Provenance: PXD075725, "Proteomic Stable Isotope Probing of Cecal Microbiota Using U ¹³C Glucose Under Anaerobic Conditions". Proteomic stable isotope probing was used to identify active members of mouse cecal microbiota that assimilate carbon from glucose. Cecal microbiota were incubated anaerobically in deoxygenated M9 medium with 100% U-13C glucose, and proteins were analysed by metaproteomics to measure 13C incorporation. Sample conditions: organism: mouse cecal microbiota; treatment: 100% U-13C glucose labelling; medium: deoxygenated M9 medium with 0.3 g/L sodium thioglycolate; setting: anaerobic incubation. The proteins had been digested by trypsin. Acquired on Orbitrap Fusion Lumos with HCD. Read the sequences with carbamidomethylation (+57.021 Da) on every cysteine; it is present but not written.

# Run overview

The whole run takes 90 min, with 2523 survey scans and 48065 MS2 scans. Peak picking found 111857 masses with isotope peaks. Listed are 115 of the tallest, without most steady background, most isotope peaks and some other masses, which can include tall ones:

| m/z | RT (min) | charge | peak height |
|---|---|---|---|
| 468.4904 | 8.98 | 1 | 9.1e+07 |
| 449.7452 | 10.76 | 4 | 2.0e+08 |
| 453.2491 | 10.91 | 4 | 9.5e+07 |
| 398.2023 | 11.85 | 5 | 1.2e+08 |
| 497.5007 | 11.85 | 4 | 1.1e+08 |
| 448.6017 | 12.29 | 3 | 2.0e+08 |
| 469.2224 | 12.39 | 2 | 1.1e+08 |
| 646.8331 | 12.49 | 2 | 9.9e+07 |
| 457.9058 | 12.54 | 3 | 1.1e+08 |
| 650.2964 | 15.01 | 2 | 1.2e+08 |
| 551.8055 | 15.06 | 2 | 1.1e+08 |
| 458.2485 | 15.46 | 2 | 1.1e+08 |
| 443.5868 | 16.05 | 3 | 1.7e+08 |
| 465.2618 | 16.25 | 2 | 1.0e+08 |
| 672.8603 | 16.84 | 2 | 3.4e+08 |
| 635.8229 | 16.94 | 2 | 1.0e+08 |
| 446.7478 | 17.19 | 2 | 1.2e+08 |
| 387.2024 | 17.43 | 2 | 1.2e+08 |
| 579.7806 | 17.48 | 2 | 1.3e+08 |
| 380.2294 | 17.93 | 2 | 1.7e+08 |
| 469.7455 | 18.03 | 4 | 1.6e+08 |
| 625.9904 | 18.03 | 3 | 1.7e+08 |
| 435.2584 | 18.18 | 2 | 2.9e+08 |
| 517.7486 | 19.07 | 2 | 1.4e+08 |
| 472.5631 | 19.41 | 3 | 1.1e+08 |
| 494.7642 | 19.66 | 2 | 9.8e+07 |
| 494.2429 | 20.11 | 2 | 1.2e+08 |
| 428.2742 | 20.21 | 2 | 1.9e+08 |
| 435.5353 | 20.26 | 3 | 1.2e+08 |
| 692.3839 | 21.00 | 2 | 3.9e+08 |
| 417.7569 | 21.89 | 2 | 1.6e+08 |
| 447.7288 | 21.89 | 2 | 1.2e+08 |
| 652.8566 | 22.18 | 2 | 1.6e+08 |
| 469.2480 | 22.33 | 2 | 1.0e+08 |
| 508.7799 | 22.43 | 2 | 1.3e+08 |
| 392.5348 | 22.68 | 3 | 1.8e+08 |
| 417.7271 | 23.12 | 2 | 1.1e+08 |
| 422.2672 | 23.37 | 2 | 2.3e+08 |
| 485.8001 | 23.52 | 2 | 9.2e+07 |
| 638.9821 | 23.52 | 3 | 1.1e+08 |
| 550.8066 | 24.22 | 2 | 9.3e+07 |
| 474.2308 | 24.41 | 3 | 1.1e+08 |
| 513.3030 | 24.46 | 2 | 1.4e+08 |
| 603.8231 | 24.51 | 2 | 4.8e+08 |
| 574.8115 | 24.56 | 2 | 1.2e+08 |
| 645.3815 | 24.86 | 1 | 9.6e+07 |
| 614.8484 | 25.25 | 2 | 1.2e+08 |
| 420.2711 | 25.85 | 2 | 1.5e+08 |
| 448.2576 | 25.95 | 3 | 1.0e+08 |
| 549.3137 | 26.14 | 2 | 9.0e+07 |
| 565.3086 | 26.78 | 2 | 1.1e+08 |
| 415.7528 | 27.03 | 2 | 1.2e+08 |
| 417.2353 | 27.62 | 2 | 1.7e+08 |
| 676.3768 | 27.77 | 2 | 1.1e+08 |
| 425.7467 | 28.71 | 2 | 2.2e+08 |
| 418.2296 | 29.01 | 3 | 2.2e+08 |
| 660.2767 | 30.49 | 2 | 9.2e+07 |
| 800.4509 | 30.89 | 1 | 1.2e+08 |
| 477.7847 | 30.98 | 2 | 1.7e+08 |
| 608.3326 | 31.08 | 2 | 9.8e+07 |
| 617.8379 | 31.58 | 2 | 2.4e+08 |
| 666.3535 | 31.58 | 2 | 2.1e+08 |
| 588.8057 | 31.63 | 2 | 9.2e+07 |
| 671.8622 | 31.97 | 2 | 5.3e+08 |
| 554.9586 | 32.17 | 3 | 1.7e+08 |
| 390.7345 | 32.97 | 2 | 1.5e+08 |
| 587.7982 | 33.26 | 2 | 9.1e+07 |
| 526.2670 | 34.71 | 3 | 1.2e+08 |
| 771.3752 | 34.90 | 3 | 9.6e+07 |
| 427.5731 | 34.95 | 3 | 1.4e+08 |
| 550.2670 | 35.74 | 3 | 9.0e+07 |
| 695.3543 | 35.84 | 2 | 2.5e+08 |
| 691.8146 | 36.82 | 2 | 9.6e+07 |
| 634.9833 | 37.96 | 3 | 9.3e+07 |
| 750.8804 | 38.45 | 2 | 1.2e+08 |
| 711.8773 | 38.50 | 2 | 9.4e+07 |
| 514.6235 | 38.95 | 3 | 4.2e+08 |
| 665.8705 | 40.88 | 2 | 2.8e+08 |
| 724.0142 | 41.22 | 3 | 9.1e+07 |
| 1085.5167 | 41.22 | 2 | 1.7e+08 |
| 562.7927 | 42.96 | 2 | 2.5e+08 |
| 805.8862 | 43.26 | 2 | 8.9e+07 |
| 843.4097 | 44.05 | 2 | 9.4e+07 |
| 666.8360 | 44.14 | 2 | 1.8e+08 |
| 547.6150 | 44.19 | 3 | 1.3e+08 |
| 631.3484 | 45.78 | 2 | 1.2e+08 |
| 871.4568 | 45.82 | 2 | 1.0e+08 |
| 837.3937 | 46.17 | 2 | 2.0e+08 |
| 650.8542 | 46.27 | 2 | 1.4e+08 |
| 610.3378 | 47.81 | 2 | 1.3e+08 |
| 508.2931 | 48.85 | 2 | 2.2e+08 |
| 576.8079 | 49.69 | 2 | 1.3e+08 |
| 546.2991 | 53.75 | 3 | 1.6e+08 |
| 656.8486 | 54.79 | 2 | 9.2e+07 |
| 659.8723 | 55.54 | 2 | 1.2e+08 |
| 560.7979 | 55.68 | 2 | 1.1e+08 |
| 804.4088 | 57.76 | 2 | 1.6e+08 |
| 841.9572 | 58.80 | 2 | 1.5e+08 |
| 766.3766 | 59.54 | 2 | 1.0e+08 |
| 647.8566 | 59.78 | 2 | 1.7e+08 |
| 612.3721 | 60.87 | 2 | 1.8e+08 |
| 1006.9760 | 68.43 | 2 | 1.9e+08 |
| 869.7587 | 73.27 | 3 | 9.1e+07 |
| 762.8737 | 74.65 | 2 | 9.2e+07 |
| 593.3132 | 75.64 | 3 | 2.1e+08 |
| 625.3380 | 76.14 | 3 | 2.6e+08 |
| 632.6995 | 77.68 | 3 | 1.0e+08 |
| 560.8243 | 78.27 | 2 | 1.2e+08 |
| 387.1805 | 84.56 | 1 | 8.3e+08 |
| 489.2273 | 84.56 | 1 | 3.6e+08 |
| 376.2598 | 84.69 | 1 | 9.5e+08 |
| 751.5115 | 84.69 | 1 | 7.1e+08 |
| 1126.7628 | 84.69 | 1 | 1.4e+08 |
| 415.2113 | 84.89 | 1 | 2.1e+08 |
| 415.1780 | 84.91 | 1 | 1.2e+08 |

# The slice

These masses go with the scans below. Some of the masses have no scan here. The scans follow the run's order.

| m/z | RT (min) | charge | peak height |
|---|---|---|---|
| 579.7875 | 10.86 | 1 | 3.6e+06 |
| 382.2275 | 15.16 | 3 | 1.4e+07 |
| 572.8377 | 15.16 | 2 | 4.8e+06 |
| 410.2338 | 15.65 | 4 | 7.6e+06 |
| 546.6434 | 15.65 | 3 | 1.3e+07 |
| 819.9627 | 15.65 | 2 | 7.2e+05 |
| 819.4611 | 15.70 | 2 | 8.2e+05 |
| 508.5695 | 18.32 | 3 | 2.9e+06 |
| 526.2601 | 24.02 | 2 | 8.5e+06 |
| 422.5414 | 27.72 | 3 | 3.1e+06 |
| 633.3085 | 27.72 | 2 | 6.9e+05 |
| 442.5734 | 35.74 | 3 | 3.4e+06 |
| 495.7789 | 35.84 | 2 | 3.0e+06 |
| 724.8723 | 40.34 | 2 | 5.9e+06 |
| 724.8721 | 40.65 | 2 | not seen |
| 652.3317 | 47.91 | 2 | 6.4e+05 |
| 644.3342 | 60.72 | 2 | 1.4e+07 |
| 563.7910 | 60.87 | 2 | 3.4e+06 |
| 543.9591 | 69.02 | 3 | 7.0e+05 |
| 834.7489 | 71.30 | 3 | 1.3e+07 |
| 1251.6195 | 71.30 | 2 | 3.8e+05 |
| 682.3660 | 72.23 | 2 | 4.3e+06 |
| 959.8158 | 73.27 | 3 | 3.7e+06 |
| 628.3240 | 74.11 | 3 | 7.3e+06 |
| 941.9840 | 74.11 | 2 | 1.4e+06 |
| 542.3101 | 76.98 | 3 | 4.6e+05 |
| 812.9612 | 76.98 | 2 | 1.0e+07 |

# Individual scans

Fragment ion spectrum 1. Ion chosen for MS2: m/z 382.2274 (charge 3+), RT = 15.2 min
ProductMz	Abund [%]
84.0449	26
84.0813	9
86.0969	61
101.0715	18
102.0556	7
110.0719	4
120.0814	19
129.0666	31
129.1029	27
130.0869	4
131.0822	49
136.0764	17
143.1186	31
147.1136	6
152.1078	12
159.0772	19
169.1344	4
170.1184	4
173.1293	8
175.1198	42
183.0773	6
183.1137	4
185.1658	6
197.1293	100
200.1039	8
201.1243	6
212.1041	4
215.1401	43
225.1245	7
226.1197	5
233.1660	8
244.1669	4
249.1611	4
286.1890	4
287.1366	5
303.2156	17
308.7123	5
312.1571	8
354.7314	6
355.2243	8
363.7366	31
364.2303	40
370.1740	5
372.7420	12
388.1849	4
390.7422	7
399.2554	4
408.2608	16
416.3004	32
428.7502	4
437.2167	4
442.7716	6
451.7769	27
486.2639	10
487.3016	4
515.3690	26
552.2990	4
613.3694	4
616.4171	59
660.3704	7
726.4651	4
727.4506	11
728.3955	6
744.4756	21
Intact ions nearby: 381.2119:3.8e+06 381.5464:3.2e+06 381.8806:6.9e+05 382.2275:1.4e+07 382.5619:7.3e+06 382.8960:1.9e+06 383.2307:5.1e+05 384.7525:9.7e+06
Fragment assignments:
175.1198 y(1)
303.2156 y(2)
416.3004 y(3)
515.3690 y(4)
616.4171 y(5)
308.7123 y(5)(2+)
744.4756 y(6)
372.7420 y(6)(2+)
408.2608 y(7)(2+)
451.7769 y(8)(2+)
286.1890 y(2)-NH3
726.4651 y(6)-H2O
727.4506 y(6)-NH3
363.7366 y(6)-H2O(2+)
364.2303 y(6)-NH3(2+)
399.2554 y(7)-H2O(2+)
442.7716 y(8)-H2O(2+)
225.1245 b(2)-H2O
312.1571 b(3)-H2O
102.0556 a(1)
215.1401 a(2)
131.0822 internal-SA-CO
159.0772 internal-SA
173.1293 internal-IS-CO
183.1137 internal-IS-H2O
200.1039 internal-AQ
201.1243 internal-IS
287.1366 internal-SAQ
388.1849 internal-SAQT
84.0449 E-H2O immonium
84.0813 K-NH3 immonium
86.0969 L/I immonium
101.0715 Q immonium
Putative IDs:
* EISAQTVIKR | near certain

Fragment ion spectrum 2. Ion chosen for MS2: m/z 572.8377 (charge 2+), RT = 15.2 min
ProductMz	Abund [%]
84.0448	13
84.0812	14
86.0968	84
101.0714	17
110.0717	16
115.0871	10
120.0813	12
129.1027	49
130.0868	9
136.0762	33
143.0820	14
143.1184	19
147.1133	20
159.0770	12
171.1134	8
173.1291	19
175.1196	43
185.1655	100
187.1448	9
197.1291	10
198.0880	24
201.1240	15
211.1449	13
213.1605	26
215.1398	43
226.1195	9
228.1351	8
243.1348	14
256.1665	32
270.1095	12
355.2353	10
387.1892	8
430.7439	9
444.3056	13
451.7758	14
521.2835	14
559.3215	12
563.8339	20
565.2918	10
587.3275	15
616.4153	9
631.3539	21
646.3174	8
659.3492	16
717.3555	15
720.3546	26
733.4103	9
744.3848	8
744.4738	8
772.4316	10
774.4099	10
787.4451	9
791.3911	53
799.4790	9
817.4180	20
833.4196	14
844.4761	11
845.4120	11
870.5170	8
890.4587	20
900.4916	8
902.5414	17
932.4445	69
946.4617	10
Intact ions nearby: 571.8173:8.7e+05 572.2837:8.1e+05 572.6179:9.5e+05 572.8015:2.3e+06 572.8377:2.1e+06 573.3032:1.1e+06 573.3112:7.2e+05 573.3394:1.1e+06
The same neutral mass as scan 1, in a different charge state and at about the same time. Recurring here: that scan's y(1), y(5), y(6) and y(8)(2+).
Fragment assignments:
175.1196 y(1)
616.4153 y(5)
744.4738 y(6)
902.5414 y(8)
451.7758 y(8)(2+)
243.1348 b(2)
215.1398 a(2)
563.8339 precursor-H2O(2+)
84.0448 E-H2O immonium
84.0812 K-NH3 immonium
86.0968 L/I immonium
101.0714 Q immonium
Putative IDs:
* EISAQTVIKR | very likely

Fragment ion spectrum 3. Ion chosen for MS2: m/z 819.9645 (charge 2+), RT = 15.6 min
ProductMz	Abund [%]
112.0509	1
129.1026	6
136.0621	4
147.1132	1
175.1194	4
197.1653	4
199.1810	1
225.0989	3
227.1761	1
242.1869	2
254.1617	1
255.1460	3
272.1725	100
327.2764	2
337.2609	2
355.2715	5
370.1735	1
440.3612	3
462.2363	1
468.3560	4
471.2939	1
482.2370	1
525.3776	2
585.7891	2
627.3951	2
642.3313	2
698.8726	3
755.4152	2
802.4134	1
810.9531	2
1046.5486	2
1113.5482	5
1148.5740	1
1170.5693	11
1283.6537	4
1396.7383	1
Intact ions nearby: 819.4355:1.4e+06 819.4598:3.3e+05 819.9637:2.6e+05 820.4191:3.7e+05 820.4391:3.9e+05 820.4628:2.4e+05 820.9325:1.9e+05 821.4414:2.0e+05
Fragment assignments:
147.1132 y(1)
471.2939 y(5)
627.3951 y(6)
1113.5482 y(10)
1170.5693 y(11)
585.7891 y(11)(2+)
1283.6537 y(12)
642.3313 y(12)(2+)
1396.7383 y(13)
698.8726 y(13)(2+)
755.4152 y(14)(2+)
242.1869 b(2)
355.2715 b(3)
468.3560 b(4)
525.3776 b(5)
129.1026 y(1)-H2O
337.2609 b(3)-H2O
327.2764 a(3)
440.3612 a(4)
810.9531 precursor-NH3(2+)
Putative IDs:
* KLIIGPCNDRPGAVK picked at isotope +1 | near certain

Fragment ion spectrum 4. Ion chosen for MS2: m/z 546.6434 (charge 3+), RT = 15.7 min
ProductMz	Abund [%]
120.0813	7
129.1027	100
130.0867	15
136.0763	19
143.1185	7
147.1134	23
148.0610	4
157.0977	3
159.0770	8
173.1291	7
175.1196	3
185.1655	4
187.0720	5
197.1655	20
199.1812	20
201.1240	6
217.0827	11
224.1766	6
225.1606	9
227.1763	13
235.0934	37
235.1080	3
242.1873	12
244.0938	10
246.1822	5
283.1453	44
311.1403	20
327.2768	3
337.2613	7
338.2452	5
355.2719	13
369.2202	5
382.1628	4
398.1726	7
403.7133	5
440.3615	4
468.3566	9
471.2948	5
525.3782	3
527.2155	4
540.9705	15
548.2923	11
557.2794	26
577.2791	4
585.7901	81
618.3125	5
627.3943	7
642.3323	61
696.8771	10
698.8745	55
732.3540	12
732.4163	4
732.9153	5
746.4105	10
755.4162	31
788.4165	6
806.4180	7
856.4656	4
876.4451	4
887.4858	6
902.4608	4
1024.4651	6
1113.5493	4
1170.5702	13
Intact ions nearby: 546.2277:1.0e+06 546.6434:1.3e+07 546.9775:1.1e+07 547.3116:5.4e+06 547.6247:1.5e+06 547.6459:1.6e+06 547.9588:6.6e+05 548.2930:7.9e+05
Fragment assignments:
147.1134 y(1)
246.1822 y(2)
471.2948 y(5)
627.3943 y(6)
856.4656 y(8)
1113.5493 y(10)
557.2794 y(10)(2+)
1170.5702 y(11)
585.7901 y(11)(2+)
642.3323 y(12)(2+)
698.8745 y(13)(2+)
755.4162 y(14)(2+)
242.1873 b(2)
355.2719 b(3)
468.3566 b(4)
525.3782 b(5)
696.8771 b(13)(2+)
746.4105 b(14)(2+)
129.1027 y(1)-H2O
130.0867 y(1)-NH3
577.2791 y(11)-NH3(2+)
224.1766 b(2)-H2O
225.1606 b(2)-NH3
337.2613 b(3)-H2O
338.2452 b(3)-NH3
327.2768 a(3)
440.3615 a(4)
540.9705 precursor-NH3(3+)
199.1812 internal-LI-CO
227.1763 internal-LI
Putative IDs:
* KLIIGPCNDRPGAVK | near certain

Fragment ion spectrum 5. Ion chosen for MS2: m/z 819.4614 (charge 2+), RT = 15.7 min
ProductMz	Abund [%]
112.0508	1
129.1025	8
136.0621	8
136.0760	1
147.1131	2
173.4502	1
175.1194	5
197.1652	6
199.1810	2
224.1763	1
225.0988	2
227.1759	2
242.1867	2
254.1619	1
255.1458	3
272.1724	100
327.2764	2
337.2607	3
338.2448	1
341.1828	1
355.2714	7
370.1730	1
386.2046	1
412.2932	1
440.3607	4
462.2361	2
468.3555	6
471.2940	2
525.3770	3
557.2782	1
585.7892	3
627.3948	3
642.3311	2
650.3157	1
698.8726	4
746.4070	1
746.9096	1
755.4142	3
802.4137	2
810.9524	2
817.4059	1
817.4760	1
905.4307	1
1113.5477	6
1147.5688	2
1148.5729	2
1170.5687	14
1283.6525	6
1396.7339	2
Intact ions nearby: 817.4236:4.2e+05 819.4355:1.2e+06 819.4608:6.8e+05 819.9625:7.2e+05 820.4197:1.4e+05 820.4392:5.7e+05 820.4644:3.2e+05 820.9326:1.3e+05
The same neutral mass as scan 4, in a different charge state and at about the same time. Recurring here: that scan's y(6), y(10), y(10)(2+), y(11), y(11)(2+), y(12)(2+), y(13)(2+) and y(14)(2+).
Fragment assignments:
147.1131 y(1)
471.2940 y(5)
627.3948 y(6)
1113.5477 y(10)
557.2782 y(10)(2+)
1170.5687 y(11)
585.7892 y(11)(2+)
1283.6525 y(12)
642.3311 y(12)(2+)
1396.7339 y(13)
698.8726 y(13)(2+)
755.4142 y(14)(2+)
242.1867 b(2)
355.2714 b(3)
468.3555 b(4)
525.3770 b(5)
746.4070 b(14)(2+)
129.1025 y(1)-H2O
224.1763 b(2)-H2O
337.2607 b(3)-H2O
338.2448 b(3)-NH3
327.2764 a(3)
440.3607 a(4)
810.9524 precursor-NH3(2+)
746.9096 b(14)(2+) isotope
Putative IDs:
* KLIIGPCNDRPGAVK | near certain

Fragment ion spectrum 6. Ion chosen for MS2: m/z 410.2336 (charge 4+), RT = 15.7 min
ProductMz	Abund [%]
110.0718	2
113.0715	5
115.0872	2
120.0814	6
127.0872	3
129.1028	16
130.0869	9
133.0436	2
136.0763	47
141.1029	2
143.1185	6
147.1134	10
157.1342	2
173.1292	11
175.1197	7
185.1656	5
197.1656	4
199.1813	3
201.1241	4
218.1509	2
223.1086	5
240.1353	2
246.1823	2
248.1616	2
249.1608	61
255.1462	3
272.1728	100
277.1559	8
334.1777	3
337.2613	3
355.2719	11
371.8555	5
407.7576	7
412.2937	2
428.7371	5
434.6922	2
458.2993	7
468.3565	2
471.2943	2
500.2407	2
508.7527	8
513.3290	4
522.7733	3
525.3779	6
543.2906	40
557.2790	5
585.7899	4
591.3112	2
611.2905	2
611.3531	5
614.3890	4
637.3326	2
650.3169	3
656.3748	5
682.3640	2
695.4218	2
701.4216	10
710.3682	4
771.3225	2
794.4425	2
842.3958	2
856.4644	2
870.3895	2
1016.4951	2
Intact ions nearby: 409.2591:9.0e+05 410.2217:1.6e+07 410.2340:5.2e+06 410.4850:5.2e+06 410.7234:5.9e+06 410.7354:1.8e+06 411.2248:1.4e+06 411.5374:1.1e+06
The same neutral mass as scan 5, at another charge and at about the same time. Recurring here: that scan's b(3), b(4), b(5), y(1), y(5), y(10)(2+) and y(11)(2+).
Fragment assignments:
147.1134 y(1)
246.1823 y(2)
471.2943 y(5)
856.4644 y(8)
428.7371 y(8)(2+)
1016.4951 y(9)
508.7527 y(9)(2+)
557.2790 y(10)(2+)
371.8555 y(10)(3+)
585.7899 y(11)(2+)
355.2719 b(3)
468.3565 b(4)
525.3779 b(5)
129.1028 y(1)-H2O
130.0869 y(1)-NH3
500.2407 y(9)-NH3(2+)
337.2613 b(3)-H2O
133.0436 C(cam) immonium
Putative IDs:
* KLIIGPCNDRPGAVK | near certain

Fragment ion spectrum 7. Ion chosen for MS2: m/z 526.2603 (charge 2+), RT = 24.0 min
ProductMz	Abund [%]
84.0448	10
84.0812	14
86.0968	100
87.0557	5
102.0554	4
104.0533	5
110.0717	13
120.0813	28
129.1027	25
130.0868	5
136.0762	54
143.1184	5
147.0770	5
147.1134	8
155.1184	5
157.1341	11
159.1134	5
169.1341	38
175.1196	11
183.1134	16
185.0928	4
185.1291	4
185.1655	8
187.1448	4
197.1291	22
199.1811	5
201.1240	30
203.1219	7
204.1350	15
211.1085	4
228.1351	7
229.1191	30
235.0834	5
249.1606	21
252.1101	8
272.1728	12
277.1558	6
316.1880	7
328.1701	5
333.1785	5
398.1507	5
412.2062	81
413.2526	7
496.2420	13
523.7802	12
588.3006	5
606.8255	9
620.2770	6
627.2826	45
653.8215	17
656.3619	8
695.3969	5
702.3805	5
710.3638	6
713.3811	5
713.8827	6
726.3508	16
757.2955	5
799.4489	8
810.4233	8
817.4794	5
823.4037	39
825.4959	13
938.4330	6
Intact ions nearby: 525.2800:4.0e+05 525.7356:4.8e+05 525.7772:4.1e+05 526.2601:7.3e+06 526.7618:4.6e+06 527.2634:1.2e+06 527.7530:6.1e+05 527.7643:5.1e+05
Fragment assignments:
147.1134 y(1)
204.1350 y(2)
333.1785 y(3)
496.2420 y(4)
627.2826 y(5)
726.3508 y(6)
823.4037 y(7)
412.2062 y(7)(2+)
938.4330 y(8)
229.1191 b(2)
129.1027 y(1)-H2O
130.0868 y(1)-NH3
211.1085 b(2)-H2O
201.1240 a(2)
169.1341 internal-PV-CO
197.1291 internal-PV
328.1701 internal-PVM
620.2770 internal-PVMYE
84.0448 E-H2O immonium
84.0812 K-NH3 immonium
86.0968 L/I immonium
102.0554 E immonium
104.0533 M immonium
136.0762 Y immonium
Putative IDs:
* IDPVMYEGK | near certain

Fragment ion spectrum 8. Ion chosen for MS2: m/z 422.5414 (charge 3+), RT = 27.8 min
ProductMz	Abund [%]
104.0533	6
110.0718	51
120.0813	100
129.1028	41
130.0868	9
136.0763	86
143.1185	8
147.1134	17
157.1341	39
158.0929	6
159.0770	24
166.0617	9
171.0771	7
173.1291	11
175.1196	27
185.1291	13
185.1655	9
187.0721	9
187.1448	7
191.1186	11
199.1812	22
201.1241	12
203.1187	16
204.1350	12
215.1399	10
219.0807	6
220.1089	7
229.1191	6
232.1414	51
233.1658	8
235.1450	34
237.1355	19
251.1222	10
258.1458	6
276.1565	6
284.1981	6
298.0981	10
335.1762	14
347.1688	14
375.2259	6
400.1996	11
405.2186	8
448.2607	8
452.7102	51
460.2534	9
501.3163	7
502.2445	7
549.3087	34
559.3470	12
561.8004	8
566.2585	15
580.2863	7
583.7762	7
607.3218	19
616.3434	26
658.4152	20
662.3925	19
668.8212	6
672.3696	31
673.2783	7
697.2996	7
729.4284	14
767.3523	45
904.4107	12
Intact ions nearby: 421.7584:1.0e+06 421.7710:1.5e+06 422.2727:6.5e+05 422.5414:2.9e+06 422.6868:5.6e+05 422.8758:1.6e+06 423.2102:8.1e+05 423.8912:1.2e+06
Fragment assignments:
175.1196 y(1)
232.1414 y(2)
347.1688 y(3)
460.2534 y(4)
607.3218 y(5)
767.3523 y(6)
904.4107 y(7)
452.7102 y(7)(2+)
502.2445 y(8)(2+)
583.7762 y(9)(2+)
158.0929 y(1)-NH3
235.1450 a(2)
201.1241 internal-LD-CO
229.1191 internal-LD
237.1355 internal-VH
298.0981 internal-HC
400.1996 internal-YVH
110.0718 H immonium
120.0813 F immonium
136.0763 Y immonium
Putative IDs:
* VYVHCFLDGR | near certain

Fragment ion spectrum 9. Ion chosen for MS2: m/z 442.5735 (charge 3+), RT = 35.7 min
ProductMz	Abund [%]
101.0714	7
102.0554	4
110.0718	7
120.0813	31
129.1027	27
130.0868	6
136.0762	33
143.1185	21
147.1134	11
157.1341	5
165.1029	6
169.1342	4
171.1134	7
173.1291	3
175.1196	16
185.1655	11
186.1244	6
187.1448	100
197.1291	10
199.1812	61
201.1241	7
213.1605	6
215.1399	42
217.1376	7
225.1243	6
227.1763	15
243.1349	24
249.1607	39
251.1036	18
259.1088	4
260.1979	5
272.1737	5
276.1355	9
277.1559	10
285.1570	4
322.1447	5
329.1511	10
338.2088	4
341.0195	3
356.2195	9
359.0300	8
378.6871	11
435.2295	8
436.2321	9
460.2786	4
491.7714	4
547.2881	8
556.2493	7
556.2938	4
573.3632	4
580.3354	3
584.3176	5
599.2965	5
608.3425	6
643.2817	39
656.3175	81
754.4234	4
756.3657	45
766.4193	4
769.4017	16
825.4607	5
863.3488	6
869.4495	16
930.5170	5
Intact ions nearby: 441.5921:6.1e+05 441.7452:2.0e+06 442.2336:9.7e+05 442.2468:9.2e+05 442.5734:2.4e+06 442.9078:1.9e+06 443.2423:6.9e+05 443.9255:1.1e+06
Fragment assignments: none made
Putative IDs: no reliable match

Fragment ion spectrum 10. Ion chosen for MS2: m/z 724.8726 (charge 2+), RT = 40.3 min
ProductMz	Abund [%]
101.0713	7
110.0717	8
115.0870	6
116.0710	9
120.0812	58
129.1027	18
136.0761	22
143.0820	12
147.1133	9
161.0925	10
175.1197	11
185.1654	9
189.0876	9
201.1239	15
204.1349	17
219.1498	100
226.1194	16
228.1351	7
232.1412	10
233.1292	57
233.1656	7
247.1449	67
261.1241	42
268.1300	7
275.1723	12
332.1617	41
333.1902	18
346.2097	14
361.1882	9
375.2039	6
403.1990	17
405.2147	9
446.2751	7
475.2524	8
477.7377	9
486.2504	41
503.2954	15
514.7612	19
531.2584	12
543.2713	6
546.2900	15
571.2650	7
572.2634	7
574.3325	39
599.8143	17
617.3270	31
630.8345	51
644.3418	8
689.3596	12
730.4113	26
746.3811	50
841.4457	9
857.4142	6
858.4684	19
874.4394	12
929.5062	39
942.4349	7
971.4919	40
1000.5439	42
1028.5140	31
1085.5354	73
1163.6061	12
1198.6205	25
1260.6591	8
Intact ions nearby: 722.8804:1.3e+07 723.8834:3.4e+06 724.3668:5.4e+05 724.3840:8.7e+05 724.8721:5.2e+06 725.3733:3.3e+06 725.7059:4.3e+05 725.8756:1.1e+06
Fragment assignments:
147.1133 y(1)
204.1349 y(2)
275.1723 y(3)
346.2097 y(4)
475.2524 y(5)
546.2900 y(6)
617.3270 y(7)
730.4113 y(8)
858.4684 y(9)
929.5062 y(10)
1000.5439 y(11)
1163.6061 y(12)
1260.6591 y(13)
630.8345 y(13)(2+)
189.0876 b(2)
129.1027 y(1)-H2O
841.4457 y(9)-NH3
268.1300 b(3)-H2O
1085.5354 b(11)-H2O
161.0925 a(2)
332.1617 internal-PYA
403.1990 internal-PYAA
531.2584 internal-PYAAQ
644.3418 internal-PYAAQL
101.0713 Q immonium
136.0761 Y immonium
Putative IDs:
* STPYAAQLAAEAAGK | near certain

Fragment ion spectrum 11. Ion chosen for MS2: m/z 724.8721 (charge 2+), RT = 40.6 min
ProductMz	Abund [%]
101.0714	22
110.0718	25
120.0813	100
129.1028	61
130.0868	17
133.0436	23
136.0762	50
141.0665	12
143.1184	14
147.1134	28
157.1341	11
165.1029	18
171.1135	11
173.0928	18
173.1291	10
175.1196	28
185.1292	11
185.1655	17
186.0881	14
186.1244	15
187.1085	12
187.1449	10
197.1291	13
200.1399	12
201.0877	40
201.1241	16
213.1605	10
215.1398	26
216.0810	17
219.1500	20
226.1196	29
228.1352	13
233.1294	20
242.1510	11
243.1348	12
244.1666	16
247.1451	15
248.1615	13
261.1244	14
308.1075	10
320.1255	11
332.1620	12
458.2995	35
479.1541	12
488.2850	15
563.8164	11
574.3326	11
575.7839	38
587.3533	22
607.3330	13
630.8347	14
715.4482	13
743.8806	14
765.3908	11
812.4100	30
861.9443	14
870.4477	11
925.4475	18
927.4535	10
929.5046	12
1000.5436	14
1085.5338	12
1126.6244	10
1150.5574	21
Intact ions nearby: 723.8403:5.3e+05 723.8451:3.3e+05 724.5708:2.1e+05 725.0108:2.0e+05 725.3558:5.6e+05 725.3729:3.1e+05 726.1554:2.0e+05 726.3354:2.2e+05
Same precursor as scan 10 and at about the same time. The peaks in common include scan 10's y(1), y(10), y(11) and y(13)(2+).
Fragment assignments:
147.1134 y(1)
929.5046 y(10)
1000.5436 y(11)
630.8347 y(13)(2+)
129.1028 y(1)-H2O
130.0868 y(1)-NH3
186.1244 y(2)-H2O
187.1085 y(2)-NH3
1085.5338 b(11)-H2O
101.0714 Q immonium
136.0762 Y immonium
Putative IDs:
* STPYAAQLAAEAAGK | very likely

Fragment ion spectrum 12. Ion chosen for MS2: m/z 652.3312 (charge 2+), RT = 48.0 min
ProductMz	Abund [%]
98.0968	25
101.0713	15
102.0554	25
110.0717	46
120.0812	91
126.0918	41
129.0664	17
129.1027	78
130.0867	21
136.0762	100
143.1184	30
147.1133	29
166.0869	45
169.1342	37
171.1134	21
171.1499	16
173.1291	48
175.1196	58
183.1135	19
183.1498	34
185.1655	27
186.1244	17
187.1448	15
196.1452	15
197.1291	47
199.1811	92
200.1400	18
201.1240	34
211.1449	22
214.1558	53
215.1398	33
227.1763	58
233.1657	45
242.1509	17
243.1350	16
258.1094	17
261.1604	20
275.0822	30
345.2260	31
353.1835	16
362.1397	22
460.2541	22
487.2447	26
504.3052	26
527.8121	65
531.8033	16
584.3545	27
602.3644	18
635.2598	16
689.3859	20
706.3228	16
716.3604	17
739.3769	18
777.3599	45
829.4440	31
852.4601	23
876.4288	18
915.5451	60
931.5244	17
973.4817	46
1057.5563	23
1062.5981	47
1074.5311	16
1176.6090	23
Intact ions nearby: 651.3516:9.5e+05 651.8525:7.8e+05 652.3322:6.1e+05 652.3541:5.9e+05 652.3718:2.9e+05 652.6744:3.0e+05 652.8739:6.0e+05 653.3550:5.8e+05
Fragment assignments:
175.1196 y(1)
716.3604 y(6)
829.4440 y(7)
1057.5563 y(9)
362.1397 b(3)
183.1135 b(2)-CH4SO
102.0554 E immonium
Putative IDs:
* VM[Oxidation]DILDLESPR | very likely

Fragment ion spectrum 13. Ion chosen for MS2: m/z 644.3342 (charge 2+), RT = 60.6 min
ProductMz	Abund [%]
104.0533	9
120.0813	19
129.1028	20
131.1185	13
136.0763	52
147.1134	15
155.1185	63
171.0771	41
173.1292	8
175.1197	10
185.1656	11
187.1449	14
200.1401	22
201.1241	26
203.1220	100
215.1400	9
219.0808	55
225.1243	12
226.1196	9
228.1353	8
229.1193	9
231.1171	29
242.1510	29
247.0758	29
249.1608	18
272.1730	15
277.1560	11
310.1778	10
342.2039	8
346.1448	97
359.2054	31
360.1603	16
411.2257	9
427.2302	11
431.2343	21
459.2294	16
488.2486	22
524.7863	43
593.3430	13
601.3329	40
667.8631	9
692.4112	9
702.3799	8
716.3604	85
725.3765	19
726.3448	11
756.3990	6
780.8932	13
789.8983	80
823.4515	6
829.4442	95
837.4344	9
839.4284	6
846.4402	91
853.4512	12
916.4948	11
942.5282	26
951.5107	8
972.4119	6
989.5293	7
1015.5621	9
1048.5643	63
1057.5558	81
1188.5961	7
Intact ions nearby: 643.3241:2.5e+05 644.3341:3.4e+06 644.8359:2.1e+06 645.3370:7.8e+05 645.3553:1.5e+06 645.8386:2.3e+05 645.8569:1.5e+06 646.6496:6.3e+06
Relative to scan 12, this peptide measures about 15.99 Da lighter. Shared peaks include that scan's y(1), y(6), y(7) and y(9). Moved by the same mass: that scan's b(3) to 346.1448.
Fragment assignments:
175.1197 y(1)
272.1730 y(2)
359.2054 y(3)
488.2486 y(4)
601.3329 y(5)
716.3604 y(6)
829.4442 y(7)
942.5282 y(8)
1057.5558 y(9)
1188.5961 y(10)
231.1171 b(2)
346.1448 b(3)
459.2294 b(4)
203.1220 a(2)
431.2343 a(4)
342.2039 internal-DIL
360.1603 internal-MDI
104.0533 M immonium
Putative IDs:
* VMDILDLESPR | near certain

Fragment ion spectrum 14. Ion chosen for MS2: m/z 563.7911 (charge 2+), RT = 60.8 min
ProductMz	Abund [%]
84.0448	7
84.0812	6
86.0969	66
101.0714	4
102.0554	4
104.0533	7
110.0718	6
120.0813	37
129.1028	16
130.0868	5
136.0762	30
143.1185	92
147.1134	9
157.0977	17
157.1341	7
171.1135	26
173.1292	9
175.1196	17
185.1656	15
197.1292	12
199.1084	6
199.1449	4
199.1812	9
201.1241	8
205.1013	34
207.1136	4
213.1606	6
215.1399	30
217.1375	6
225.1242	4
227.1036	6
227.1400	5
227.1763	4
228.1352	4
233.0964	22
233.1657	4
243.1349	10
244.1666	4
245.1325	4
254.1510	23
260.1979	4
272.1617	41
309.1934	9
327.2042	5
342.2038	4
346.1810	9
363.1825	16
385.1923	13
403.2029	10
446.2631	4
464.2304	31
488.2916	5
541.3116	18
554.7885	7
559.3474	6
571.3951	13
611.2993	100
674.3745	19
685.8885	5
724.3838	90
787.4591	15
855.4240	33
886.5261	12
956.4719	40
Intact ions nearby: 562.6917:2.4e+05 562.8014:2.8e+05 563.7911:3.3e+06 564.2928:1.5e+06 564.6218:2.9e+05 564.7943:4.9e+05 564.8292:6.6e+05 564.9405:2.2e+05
Fragment assignments:
175.1196 y(1)
363.1825 y(3)
464.2304 y(4)
611.2993 y(5)
724.3838 y(6)
855.4240 y(7)
956.4719 y(8)
171.1135 b(2)
272.1617 b(3)
403.2029 b(4)
254.1510 b(3)-H2O
385.1923 b(4)-H2O
143.1185 a(2)
244.1666 a(3)
554.7885 precursor-H2O(2+)
197.1292 internal-IT-H2O
205.1013 internal-TM-CO
215.1399 internal-IT
217.1375 internal-ML-CO
233.0964 internal-TM
245.1325 internal-ML
346.1810 internal-ITM
86.0969 L/I immonium
104.0533 M immonium
120.0813 F immonium
Putative IDs:
* GITMLFTGMR | near certain

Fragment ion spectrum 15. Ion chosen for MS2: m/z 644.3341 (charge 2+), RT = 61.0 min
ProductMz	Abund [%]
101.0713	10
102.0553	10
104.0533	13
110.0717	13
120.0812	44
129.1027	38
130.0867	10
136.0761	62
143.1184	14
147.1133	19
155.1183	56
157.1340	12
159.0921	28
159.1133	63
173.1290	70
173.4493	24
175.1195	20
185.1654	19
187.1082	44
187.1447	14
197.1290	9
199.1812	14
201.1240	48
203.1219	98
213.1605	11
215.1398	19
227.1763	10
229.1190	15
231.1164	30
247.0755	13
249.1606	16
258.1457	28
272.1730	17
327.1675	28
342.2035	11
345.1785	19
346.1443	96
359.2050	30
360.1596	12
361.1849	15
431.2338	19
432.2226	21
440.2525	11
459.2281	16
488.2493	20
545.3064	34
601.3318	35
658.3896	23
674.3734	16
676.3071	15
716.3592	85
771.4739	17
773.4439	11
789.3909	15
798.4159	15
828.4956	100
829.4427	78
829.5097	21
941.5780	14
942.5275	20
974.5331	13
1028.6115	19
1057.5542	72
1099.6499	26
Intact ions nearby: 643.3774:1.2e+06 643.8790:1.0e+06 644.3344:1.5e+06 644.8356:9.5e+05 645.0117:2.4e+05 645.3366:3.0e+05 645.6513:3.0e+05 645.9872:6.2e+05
The same precursor as scan 13 and at about the same time. Recurring here: that scan's y(2), y(3), y(4), y(5), y(6), y(7), y(8) and y(9).
Fragment assignments:
175.1195 y(1)
272.1730 y(2)
359.2050 y(3)
488.2493 y(4)
601.3318 y(5)
716.3592 y(6)
829.4427 y(7)
942.5275 y(8)
1057.5542 y(9)
231.1164 b(2)
346.1443 b(3)
459.2281 b(4)
203.1219 a(2)
431.2338 a(4)
342.2035 internal-DIL
360.1596 internal-MDI
102.0553 E immonium
104.0533 M immonium
Putative IDs:
* VMDILDLESPR | near certain
Further peaks fit a co-eluting peptide: SVASIGLLIAGER (2+), giving b(2) 187.1082, b(3) 258.1457, b(4) 345.1785, y(3) 361.1849, y(4) 432.2226, y(5) 545.3064, y(6) 658.3896, y(7) 771.4739, y(8) 828.4956, y(9) 941.5780, y(10) 1028.6115, y(11) 1099.6499

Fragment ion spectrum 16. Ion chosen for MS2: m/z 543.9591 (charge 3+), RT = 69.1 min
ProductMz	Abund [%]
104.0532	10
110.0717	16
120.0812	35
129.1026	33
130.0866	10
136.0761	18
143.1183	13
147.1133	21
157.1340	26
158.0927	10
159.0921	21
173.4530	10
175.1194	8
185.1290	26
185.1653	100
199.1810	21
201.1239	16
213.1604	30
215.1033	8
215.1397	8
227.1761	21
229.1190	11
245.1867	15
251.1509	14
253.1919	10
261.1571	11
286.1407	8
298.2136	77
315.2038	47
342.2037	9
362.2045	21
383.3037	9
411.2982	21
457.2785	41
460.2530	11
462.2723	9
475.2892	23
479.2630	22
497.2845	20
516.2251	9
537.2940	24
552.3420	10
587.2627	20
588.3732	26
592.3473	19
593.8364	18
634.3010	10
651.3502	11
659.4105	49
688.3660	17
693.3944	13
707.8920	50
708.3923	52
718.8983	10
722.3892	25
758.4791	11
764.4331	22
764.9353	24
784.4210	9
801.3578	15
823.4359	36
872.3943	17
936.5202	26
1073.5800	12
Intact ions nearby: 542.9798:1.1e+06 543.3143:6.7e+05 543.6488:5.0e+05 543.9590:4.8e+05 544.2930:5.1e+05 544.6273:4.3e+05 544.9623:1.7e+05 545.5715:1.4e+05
Fragment assignments:
147.1133 y(1)
261.1571 y(2)
362.2045 y(3)
475.2892 y(4)
588.3732 y(5)
659.4105 y(6)
758.4791 y(7)
516.2251 b(4)
587.2627 b(5)
801.3578 b(7)
872.3943 b(8)
129.1026 y(1)-H2O
130.0866 y(1)-NH3
457.2785 y(4)-H2O
Putative IDs:
* QNCIAVDAVALITNK | near certain

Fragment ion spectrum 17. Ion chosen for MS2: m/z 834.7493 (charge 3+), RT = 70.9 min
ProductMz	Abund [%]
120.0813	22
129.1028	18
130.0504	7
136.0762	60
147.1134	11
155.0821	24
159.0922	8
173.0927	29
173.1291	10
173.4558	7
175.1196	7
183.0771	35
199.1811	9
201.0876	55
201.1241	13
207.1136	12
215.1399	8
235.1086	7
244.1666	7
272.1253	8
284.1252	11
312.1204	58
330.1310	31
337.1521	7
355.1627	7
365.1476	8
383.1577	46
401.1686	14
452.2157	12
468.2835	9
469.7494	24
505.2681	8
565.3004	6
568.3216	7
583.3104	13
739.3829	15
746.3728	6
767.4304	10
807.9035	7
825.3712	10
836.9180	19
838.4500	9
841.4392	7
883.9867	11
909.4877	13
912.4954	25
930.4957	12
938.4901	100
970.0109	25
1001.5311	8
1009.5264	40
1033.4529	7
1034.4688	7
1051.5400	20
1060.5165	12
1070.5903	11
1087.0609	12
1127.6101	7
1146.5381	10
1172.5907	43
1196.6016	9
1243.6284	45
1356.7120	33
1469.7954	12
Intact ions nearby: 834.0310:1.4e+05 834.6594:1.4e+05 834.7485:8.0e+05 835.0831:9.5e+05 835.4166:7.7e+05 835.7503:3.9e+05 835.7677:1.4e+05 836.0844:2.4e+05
Fragment assignments:
147.1134 y(1)
568.3216 y(5)
841.4392 y(7)
938.4901 y(8)
469.7494 y(8)(2+)
1009.5264 y(9)
505.2681 y(9)(2+)
1172.5907 y(10)
1243.6284 y(11)
1356.7120 y(12)
1469.7954 y(13)
883.9867 y(16)(2+)
912.4954 y(17)(2+)
970.0109 y(18)(2+)
1051.5400 y(19)(2+)
1087.0609 y(20)(2+)
201.0876 b(2)
330.1310 b(3)
401.1686 b(4)
1033.4529 b(10)
1146.5381 b(11)
129.1028 y(1)-H2O
183.0771 b(2)-H2O
312.1204 b(3)-H2O
383.1577 b(4)-H2O
173.0927 a(2)
155.0821 internal-GP
173.1291 internal-SL-CO
201.1241 internal-SL
207.1136 internal-AY-CO
235.1086 internal-AY
272.1253 internal-AEA
136.0762 Y immonium
Putative IDs:
* EAEAYDGPSLIIAYAPCINHGIK | toss-up
* EAEAYDGPSLIIAYAPCINHGLK | toss-up
The sequence fits with Ile and with Leu.

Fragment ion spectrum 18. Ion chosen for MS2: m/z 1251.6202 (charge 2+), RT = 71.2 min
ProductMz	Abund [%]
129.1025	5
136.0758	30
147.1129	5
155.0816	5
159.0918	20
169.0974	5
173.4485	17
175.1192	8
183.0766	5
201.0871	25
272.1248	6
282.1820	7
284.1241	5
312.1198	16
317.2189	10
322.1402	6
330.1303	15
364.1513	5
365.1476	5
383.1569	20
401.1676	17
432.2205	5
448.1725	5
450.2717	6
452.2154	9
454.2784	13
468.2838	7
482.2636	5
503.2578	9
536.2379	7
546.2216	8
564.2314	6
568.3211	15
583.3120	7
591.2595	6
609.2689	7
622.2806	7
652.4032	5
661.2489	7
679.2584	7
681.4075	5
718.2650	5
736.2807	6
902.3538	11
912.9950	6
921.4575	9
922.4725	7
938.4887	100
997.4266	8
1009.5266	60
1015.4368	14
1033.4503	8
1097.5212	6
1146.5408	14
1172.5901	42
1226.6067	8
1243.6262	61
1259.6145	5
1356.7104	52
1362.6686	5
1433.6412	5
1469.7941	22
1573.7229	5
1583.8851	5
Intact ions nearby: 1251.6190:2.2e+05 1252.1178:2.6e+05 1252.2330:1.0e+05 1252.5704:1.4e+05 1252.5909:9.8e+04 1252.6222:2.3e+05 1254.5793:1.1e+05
Fragment assignments:
147.1129 y(1)
317.2189 y(3)
454.2784 y(4)
568.3211 y(5)
681.4075 y(6)
938.4887 y(8)
1009.5266 y(9)
1172.5901 y(10)
1243.6262 y(11)
1356.7104 y(12)
1469.7941 y(13)
201.0871 b(2)
330.1303 b(3)
401.1676 b(4)
564.2314 b(5)
679.2584 b(6)
736.2807 b(7)
1033.4503 b(10)
1146.5408 b(11)
1259.6145 b(12)
129.1025 y(1)-H2O
921.4575 y(8)-NH3
1226.6067 y(11)-NH3
183.0766 b(2)-H2O
312.1198 b(3)-H2O
383.1569 b(4)-H2O
546.2216 b(5)-H2O
661.2489 b(6)-H2O
718.2650 b(7)-H2O
902.3538 b(9)-H2O
1015.4368 b(10)-H2O
536.2379 a(5)
155.0816 internal-GP
169.0974 internal-AP
272.1248 internal-AEA
364.1513 internal-EAY
622.2806 internal-PCINH
136.0758 Y immonium
Putative IDs:
* EAEAYDGPSLIIAYAPCINHGIK | toss-up
* EAEAYDGPSLIIAYAPCINHGLK | toss-up
The sequence fits with Ile and with Leu.

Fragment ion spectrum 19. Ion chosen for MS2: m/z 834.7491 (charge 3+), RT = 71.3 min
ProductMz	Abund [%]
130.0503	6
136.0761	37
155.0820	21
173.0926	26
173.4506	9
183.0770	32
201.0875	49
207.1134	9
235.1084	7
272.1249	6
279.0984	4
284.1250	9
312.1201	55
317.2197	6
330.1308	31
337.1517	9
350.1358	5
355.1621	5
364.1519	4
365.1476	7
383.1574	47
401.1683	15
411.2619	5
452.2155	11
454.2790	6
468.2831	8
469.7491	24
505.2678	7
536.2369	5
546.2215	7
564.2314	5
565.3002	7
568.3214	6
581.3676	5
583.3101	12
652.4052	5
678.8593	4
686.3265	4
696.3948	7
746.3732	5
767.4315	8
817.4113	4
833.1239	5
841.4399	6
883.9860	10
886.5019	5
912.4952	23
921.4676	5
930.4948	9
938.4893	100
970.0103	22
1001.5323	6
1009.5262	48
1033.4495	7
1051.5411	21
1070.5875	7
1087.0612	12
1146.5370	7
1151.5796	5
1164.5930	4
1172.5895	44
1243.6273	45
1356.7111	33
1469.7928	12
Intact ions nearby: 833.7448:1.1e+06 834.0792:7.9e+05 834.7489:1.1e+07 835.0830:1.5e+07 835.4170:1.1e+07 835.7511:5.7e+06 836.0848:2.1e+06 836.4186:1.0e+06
Fragment assignments:
317.2197 y(3)
454.2790 y(4)
568.3214 y(5)
841.4399 y(7)
938.4893 y(8)
469.7491 y(8)(2+)
1009.5262 y(9)
505.2678 y(9)(2+)
1172.5895 y(10)
1243.6273 y(11)
1356.7111 y(12)
678.8593 y(12)(2+)
1469.7928 y(13)
883.9860 y(16)(2+)
912.4952 y(17)(2+)
970.0103 y(18)(2+)
1051.5411 y(19)(2+)
1087.0612 y(20)(2+)
1151.5796 y(21)(2+)
201.0875 b(2)
330.1308 b(3)
401.1683 b(4)
564.2314 b(5)
1033.4495 b(10)
1146.5370 b(11)
921.4676 y(8)-NH3
183.0770 b(2)-H2O
312.1201 b(3)-H2O
383.1574 b(4)-H2O
546.2215 b(5)-H2O
173.0926 a(2)
536.2369 a(5)
155.0820 internal-GP
207.1134 internal-AY-CO
235.1084 internal-AY
272.1249 internal-AEA
279.0984 internal-YD
350.1358 internal-AYD
364.1519 internal-EAY
411.2619 internal-PSLI
136.0761 Y immonium
Putative IDs:
* EAEAYDGPSLIIAYAPCINHGIK | toss-up
* EAEAYDGPSLIIAYAPCINHGLK | toss-up
The sequence fits with Ile and with Leu.

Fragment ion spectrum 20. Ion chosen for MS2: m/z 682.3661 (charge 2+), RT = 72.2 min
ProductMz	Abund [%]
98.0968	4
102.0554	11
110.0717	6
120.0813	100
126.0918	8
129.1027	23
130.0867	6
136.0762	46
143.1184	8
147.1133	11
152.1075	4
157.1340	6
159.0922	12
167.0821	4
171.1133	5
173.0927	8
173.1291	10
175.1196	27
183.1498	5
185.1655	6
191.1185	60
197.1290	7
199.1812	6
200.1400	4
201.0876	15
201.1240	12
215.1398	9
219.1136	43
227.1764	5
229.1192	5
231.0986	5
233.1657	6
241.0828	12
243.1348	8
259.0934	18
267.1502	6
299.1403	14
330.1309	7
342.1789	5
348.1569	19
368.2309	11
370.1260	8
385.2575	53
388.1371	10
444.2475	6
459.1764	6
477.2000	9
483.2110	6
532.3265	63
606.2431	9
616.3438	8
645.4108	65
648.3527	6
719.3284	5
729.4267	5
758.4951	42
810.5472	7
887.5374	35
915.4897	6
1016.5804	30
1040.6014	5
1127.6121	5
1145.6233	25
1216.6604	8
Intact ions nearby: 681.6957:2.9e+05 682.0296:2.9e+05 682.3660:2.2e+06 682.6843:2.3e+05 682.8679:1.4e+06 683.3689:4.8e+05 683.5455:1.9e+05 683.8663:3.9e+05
Fragment assignments:
175.1196 y(1)
385.2575 y(3)
532.3265 y(4)
645.4108 y(5)
758.4951 y(6)
887.5374 y(7)
1016.5804 y(8)
1145.6233 y(9)
1216.6604 y(10)
219.1136 b(2)
348.1569 b(3)
477.2000 b(4)
606.2431 b(5)
719.3284 b(6)
368.2309 y(3)-NH3
1127.6121 y(9)-H2O
191.1185 a(2)
173.0927 internal-AE-CO
199.1812 internal-IL-CO
201.0876 internal-AE
215.1398 internal-EI-CO
227.1764 internal-IL
231.0986 internal-EE-CO
241.0828 internal-EE-H2O
243.1348 internal-EI
259.0934 internal-EE
330.1309 internal-AEE
370.1260 internal-EEE-H2O
388.1371 internal-EEE
459.1764 internal-AEEE
102.0554 E immonium
120.0813 F immonium
Putative IDs:
* FAEEEILFPLR | near certain

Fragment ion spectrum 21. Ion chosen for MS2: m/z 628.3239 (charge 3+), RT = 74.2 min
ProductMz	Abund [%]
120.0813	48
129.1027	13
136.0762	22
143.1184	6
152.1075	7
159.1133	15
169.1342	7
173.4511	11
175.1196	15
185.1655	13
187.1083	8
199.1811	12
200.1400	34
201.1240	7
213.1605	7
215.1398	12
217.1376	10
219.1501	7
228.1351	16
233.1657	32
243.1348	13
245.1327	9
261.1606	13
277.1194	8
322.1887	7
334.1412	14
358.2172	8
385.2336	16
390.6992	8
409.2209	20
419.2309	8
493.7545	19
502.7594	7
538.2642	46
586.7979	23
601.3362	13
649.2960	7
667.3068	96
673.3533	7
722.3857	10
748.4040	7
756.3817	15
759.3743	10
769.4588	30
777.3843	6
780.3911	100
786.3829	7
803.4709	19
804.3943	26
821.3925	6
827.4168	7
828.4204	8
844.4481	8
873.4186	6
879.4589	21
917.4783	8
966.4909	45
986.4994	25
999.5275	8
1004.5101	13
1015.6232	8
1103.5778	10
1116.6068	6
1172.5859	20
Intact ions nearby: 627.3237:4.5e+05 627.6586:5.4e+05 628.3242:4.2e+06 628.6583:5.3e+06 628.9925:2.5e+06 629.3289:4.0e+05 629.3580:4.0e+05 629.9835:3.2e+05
Fragment assignments:
175.1196 y(1)
322.1887 y(2)
409.2209 y(3)
538.2642 y(4)
667.3068 y(5)
780.3911 y(6)
390.6992 y(6)(2+)
879.4589 y(7)
966.4909 y(8)
828.4204 y(14)(2+)
228.1351 b(2)
673.3533 b(6)
804.3943 b(7)
917.4783 b(8)
1004.5101 b(9)
502.7594 b(9)(2+)
1103.5778 b(10)
649.2960 y(5)-H2O
786.3829 b(7)-H2O
986.4994 b(9)-H2O
493.7545 b(9)-H2O(2+)
200.1400 a(2)
159.1133 internal-SV-CO
185.1655 internal-VL-CO
187.1083 internal-SV
201.1240 internal-IS
213.1605 internal-VL
215.1398 internal-LE-CO
217.1376 internal-MI-CO
243.1348 internal-LE
245.1327 internal-MI
334.1412 internal-TTM
120.0813 F immonium
Putative IDs:
* NIDKTTMISVLEESFR | near certain

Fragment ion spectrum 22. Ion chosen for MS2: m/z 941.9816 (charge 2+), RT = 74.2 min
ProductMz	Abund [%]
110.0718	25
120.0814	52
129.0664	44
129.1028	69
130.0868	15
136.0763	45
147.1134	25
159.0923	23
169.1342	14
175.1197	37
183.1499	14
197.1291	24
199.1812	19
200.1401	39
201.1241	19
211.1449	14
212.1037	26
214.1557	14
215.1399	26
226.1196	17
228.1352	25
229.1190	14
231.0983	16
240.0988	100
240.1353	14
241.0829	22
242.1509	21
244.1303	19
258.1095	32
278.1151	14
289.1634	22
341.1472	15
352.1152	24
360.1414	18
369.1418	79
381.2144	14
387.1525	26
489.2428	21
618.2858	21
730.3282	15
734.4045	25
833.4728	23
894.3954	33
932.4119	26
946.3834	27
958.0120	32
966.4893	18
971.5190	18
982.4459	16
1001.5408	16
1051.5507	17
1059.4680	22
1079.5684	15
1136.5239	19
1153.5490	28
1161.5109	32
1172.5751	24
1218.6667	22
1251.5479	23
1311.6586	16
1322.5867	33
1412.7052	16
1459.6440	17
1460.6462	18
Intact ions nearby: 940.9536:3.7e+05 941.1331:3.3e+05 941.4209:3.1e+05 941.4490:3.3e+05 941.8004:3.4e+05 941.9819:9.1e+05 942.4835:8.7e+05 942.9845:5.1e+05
Same neutral mass as scan 21, at another charge and at about the same time. The peaks in common include scan 21's b(2), y(1) and y(8).
Fragment assignments:
175.1197 y(1)
966.4893 y(8)
1079.5684 y(9)
1311.6586 y(11)
1412.7052 y(12)
228.1352 b(2)
200.1401 a(2)
120.0814 F immonium
Putative IDs:
* NIDKTTMISVLEESFR | very likely

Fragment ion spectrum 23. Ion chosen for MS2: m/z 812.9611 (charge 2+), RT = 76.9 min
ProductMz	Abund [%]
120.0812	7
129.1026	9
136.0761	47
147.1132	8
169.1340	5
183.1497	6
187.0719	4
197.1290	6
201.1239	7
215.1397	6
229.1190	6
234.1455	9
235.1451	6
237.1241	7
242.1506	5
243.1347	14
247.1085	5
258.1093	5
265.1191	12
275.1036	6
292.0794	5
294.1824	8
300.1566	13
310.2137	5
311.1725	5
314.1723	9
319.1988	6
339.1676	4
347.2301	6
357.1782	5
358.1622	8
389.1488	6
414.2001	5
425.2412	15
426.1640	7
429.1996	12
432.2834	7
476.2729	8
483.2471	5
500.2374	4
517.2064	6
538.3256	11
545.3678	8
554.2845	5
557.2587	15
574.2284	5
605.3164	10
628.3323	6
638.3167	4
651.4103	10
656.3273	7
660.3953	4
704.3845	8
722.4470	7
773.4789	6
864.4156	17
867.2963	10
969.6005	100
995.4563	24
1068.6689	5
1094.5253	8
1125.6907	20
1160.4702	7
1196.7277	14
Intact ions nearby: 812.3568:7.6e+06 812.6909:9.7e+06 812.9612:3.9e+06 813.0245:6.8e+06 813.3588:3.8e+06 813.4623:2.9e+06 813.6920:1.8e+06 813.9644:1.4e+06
Fragment assignments:
147.1132 y(1)
319.1988 y(3)
432.2834 y(4)
545.3678 y(5)
660.3953 y(6)
773.4789 y(7)
969.6005 y(9)
1068.6689 y(10)
1125.6907 y(11)
1196.7277 y(12)
187.0719 b(2)
300.1566 b(3)
429.1996 b(4)
500.2374 b(5)
557.2587 b(6)
656.3273 b(7)
129.1026 y(1)-H2O
638.3167 b(7)-H2O
628.3323 a(7)
258.1093 internal-EAG
310.2137 internal-PVL
314.1723 internal-LEA
357.1782 internal-EAGV
358.1622 internal-DLE
425.2412 internal-PVLD
538.3256 internal-PVLDL
651.4103 internal-PVLDLL
Putative IDs:
* ADLEAGVPVLDLLATK | near certain
Further peaks fit a co-eluting peptide: EYGGQGCDPLTYVMCVEELSK (3+), giving y(2) 234.1455, y(3) 347.2301, y(4) 476.2729, y(5) 605.3164, y(6) 704.3845, y(7) 864.4156, b(8) 867.2963, y(8) 995.4563, y(9) 1094.5253

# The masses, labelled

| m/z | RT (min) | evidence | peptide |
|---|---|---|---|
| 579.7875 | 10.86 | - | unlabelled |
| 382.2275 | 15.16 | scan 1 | EISAQTVIKR |
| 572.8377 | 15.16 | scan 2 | EISAQTVIKR |
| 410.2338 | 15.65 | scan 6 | KLIIGPCNDRPGAVK |
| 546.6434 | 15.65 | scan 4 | KLIIGPCNDRPGAVK |
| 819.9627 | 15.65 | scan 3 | KLIIGPCNDRPGAVK picked at isotope +1 |
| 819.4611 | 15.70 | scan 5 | KLIIGPCNDRPGAVK |
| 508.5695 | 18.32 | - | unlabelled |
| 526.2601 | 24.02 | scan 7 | IDPVMYEGK |
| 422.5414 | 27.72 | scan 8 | VYVHCFLDGR |
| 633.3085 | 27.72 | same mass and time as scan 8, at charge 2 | VYVHCFLDGR |
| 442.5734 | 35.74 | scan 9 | unlabelled |
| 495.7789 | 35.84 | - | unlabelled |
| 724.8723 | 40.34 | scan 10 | STPYAAQLAAEAAGK |
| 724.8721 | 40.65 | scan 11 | STPYAAQLAAEAAGK |
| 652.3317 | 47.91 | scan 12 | VM[Oxidation]DILDLESPR |
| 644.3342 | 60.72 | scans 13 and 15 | VMDILDLESPR |
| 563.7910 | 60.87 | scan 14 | GITMLFTGMR |
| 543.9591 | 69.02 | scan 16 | QNCIAVDAVALITNK |
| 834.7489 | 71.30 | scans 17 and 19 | EAEAYDGPSLIIAYAPCINHGIK (I or L uncertain) |
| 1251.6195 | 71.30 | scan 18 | EAEAYDGPSLIIAYAPCINHGIK (I or L uncertain) |
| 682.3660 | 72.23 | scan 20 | FAEEEILFPLR |
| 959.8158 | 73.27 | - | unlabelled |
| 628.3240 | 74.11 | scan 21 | NIDKTTMISVLEESFR |
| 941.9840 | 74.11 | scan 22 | NIDKTTMISVLEESFR |
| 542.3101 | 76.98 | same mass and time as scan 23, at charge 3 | ADLEAGVPVLDLLATK |
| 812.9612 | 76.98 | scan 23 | ADLEAGVPVLDLLATK |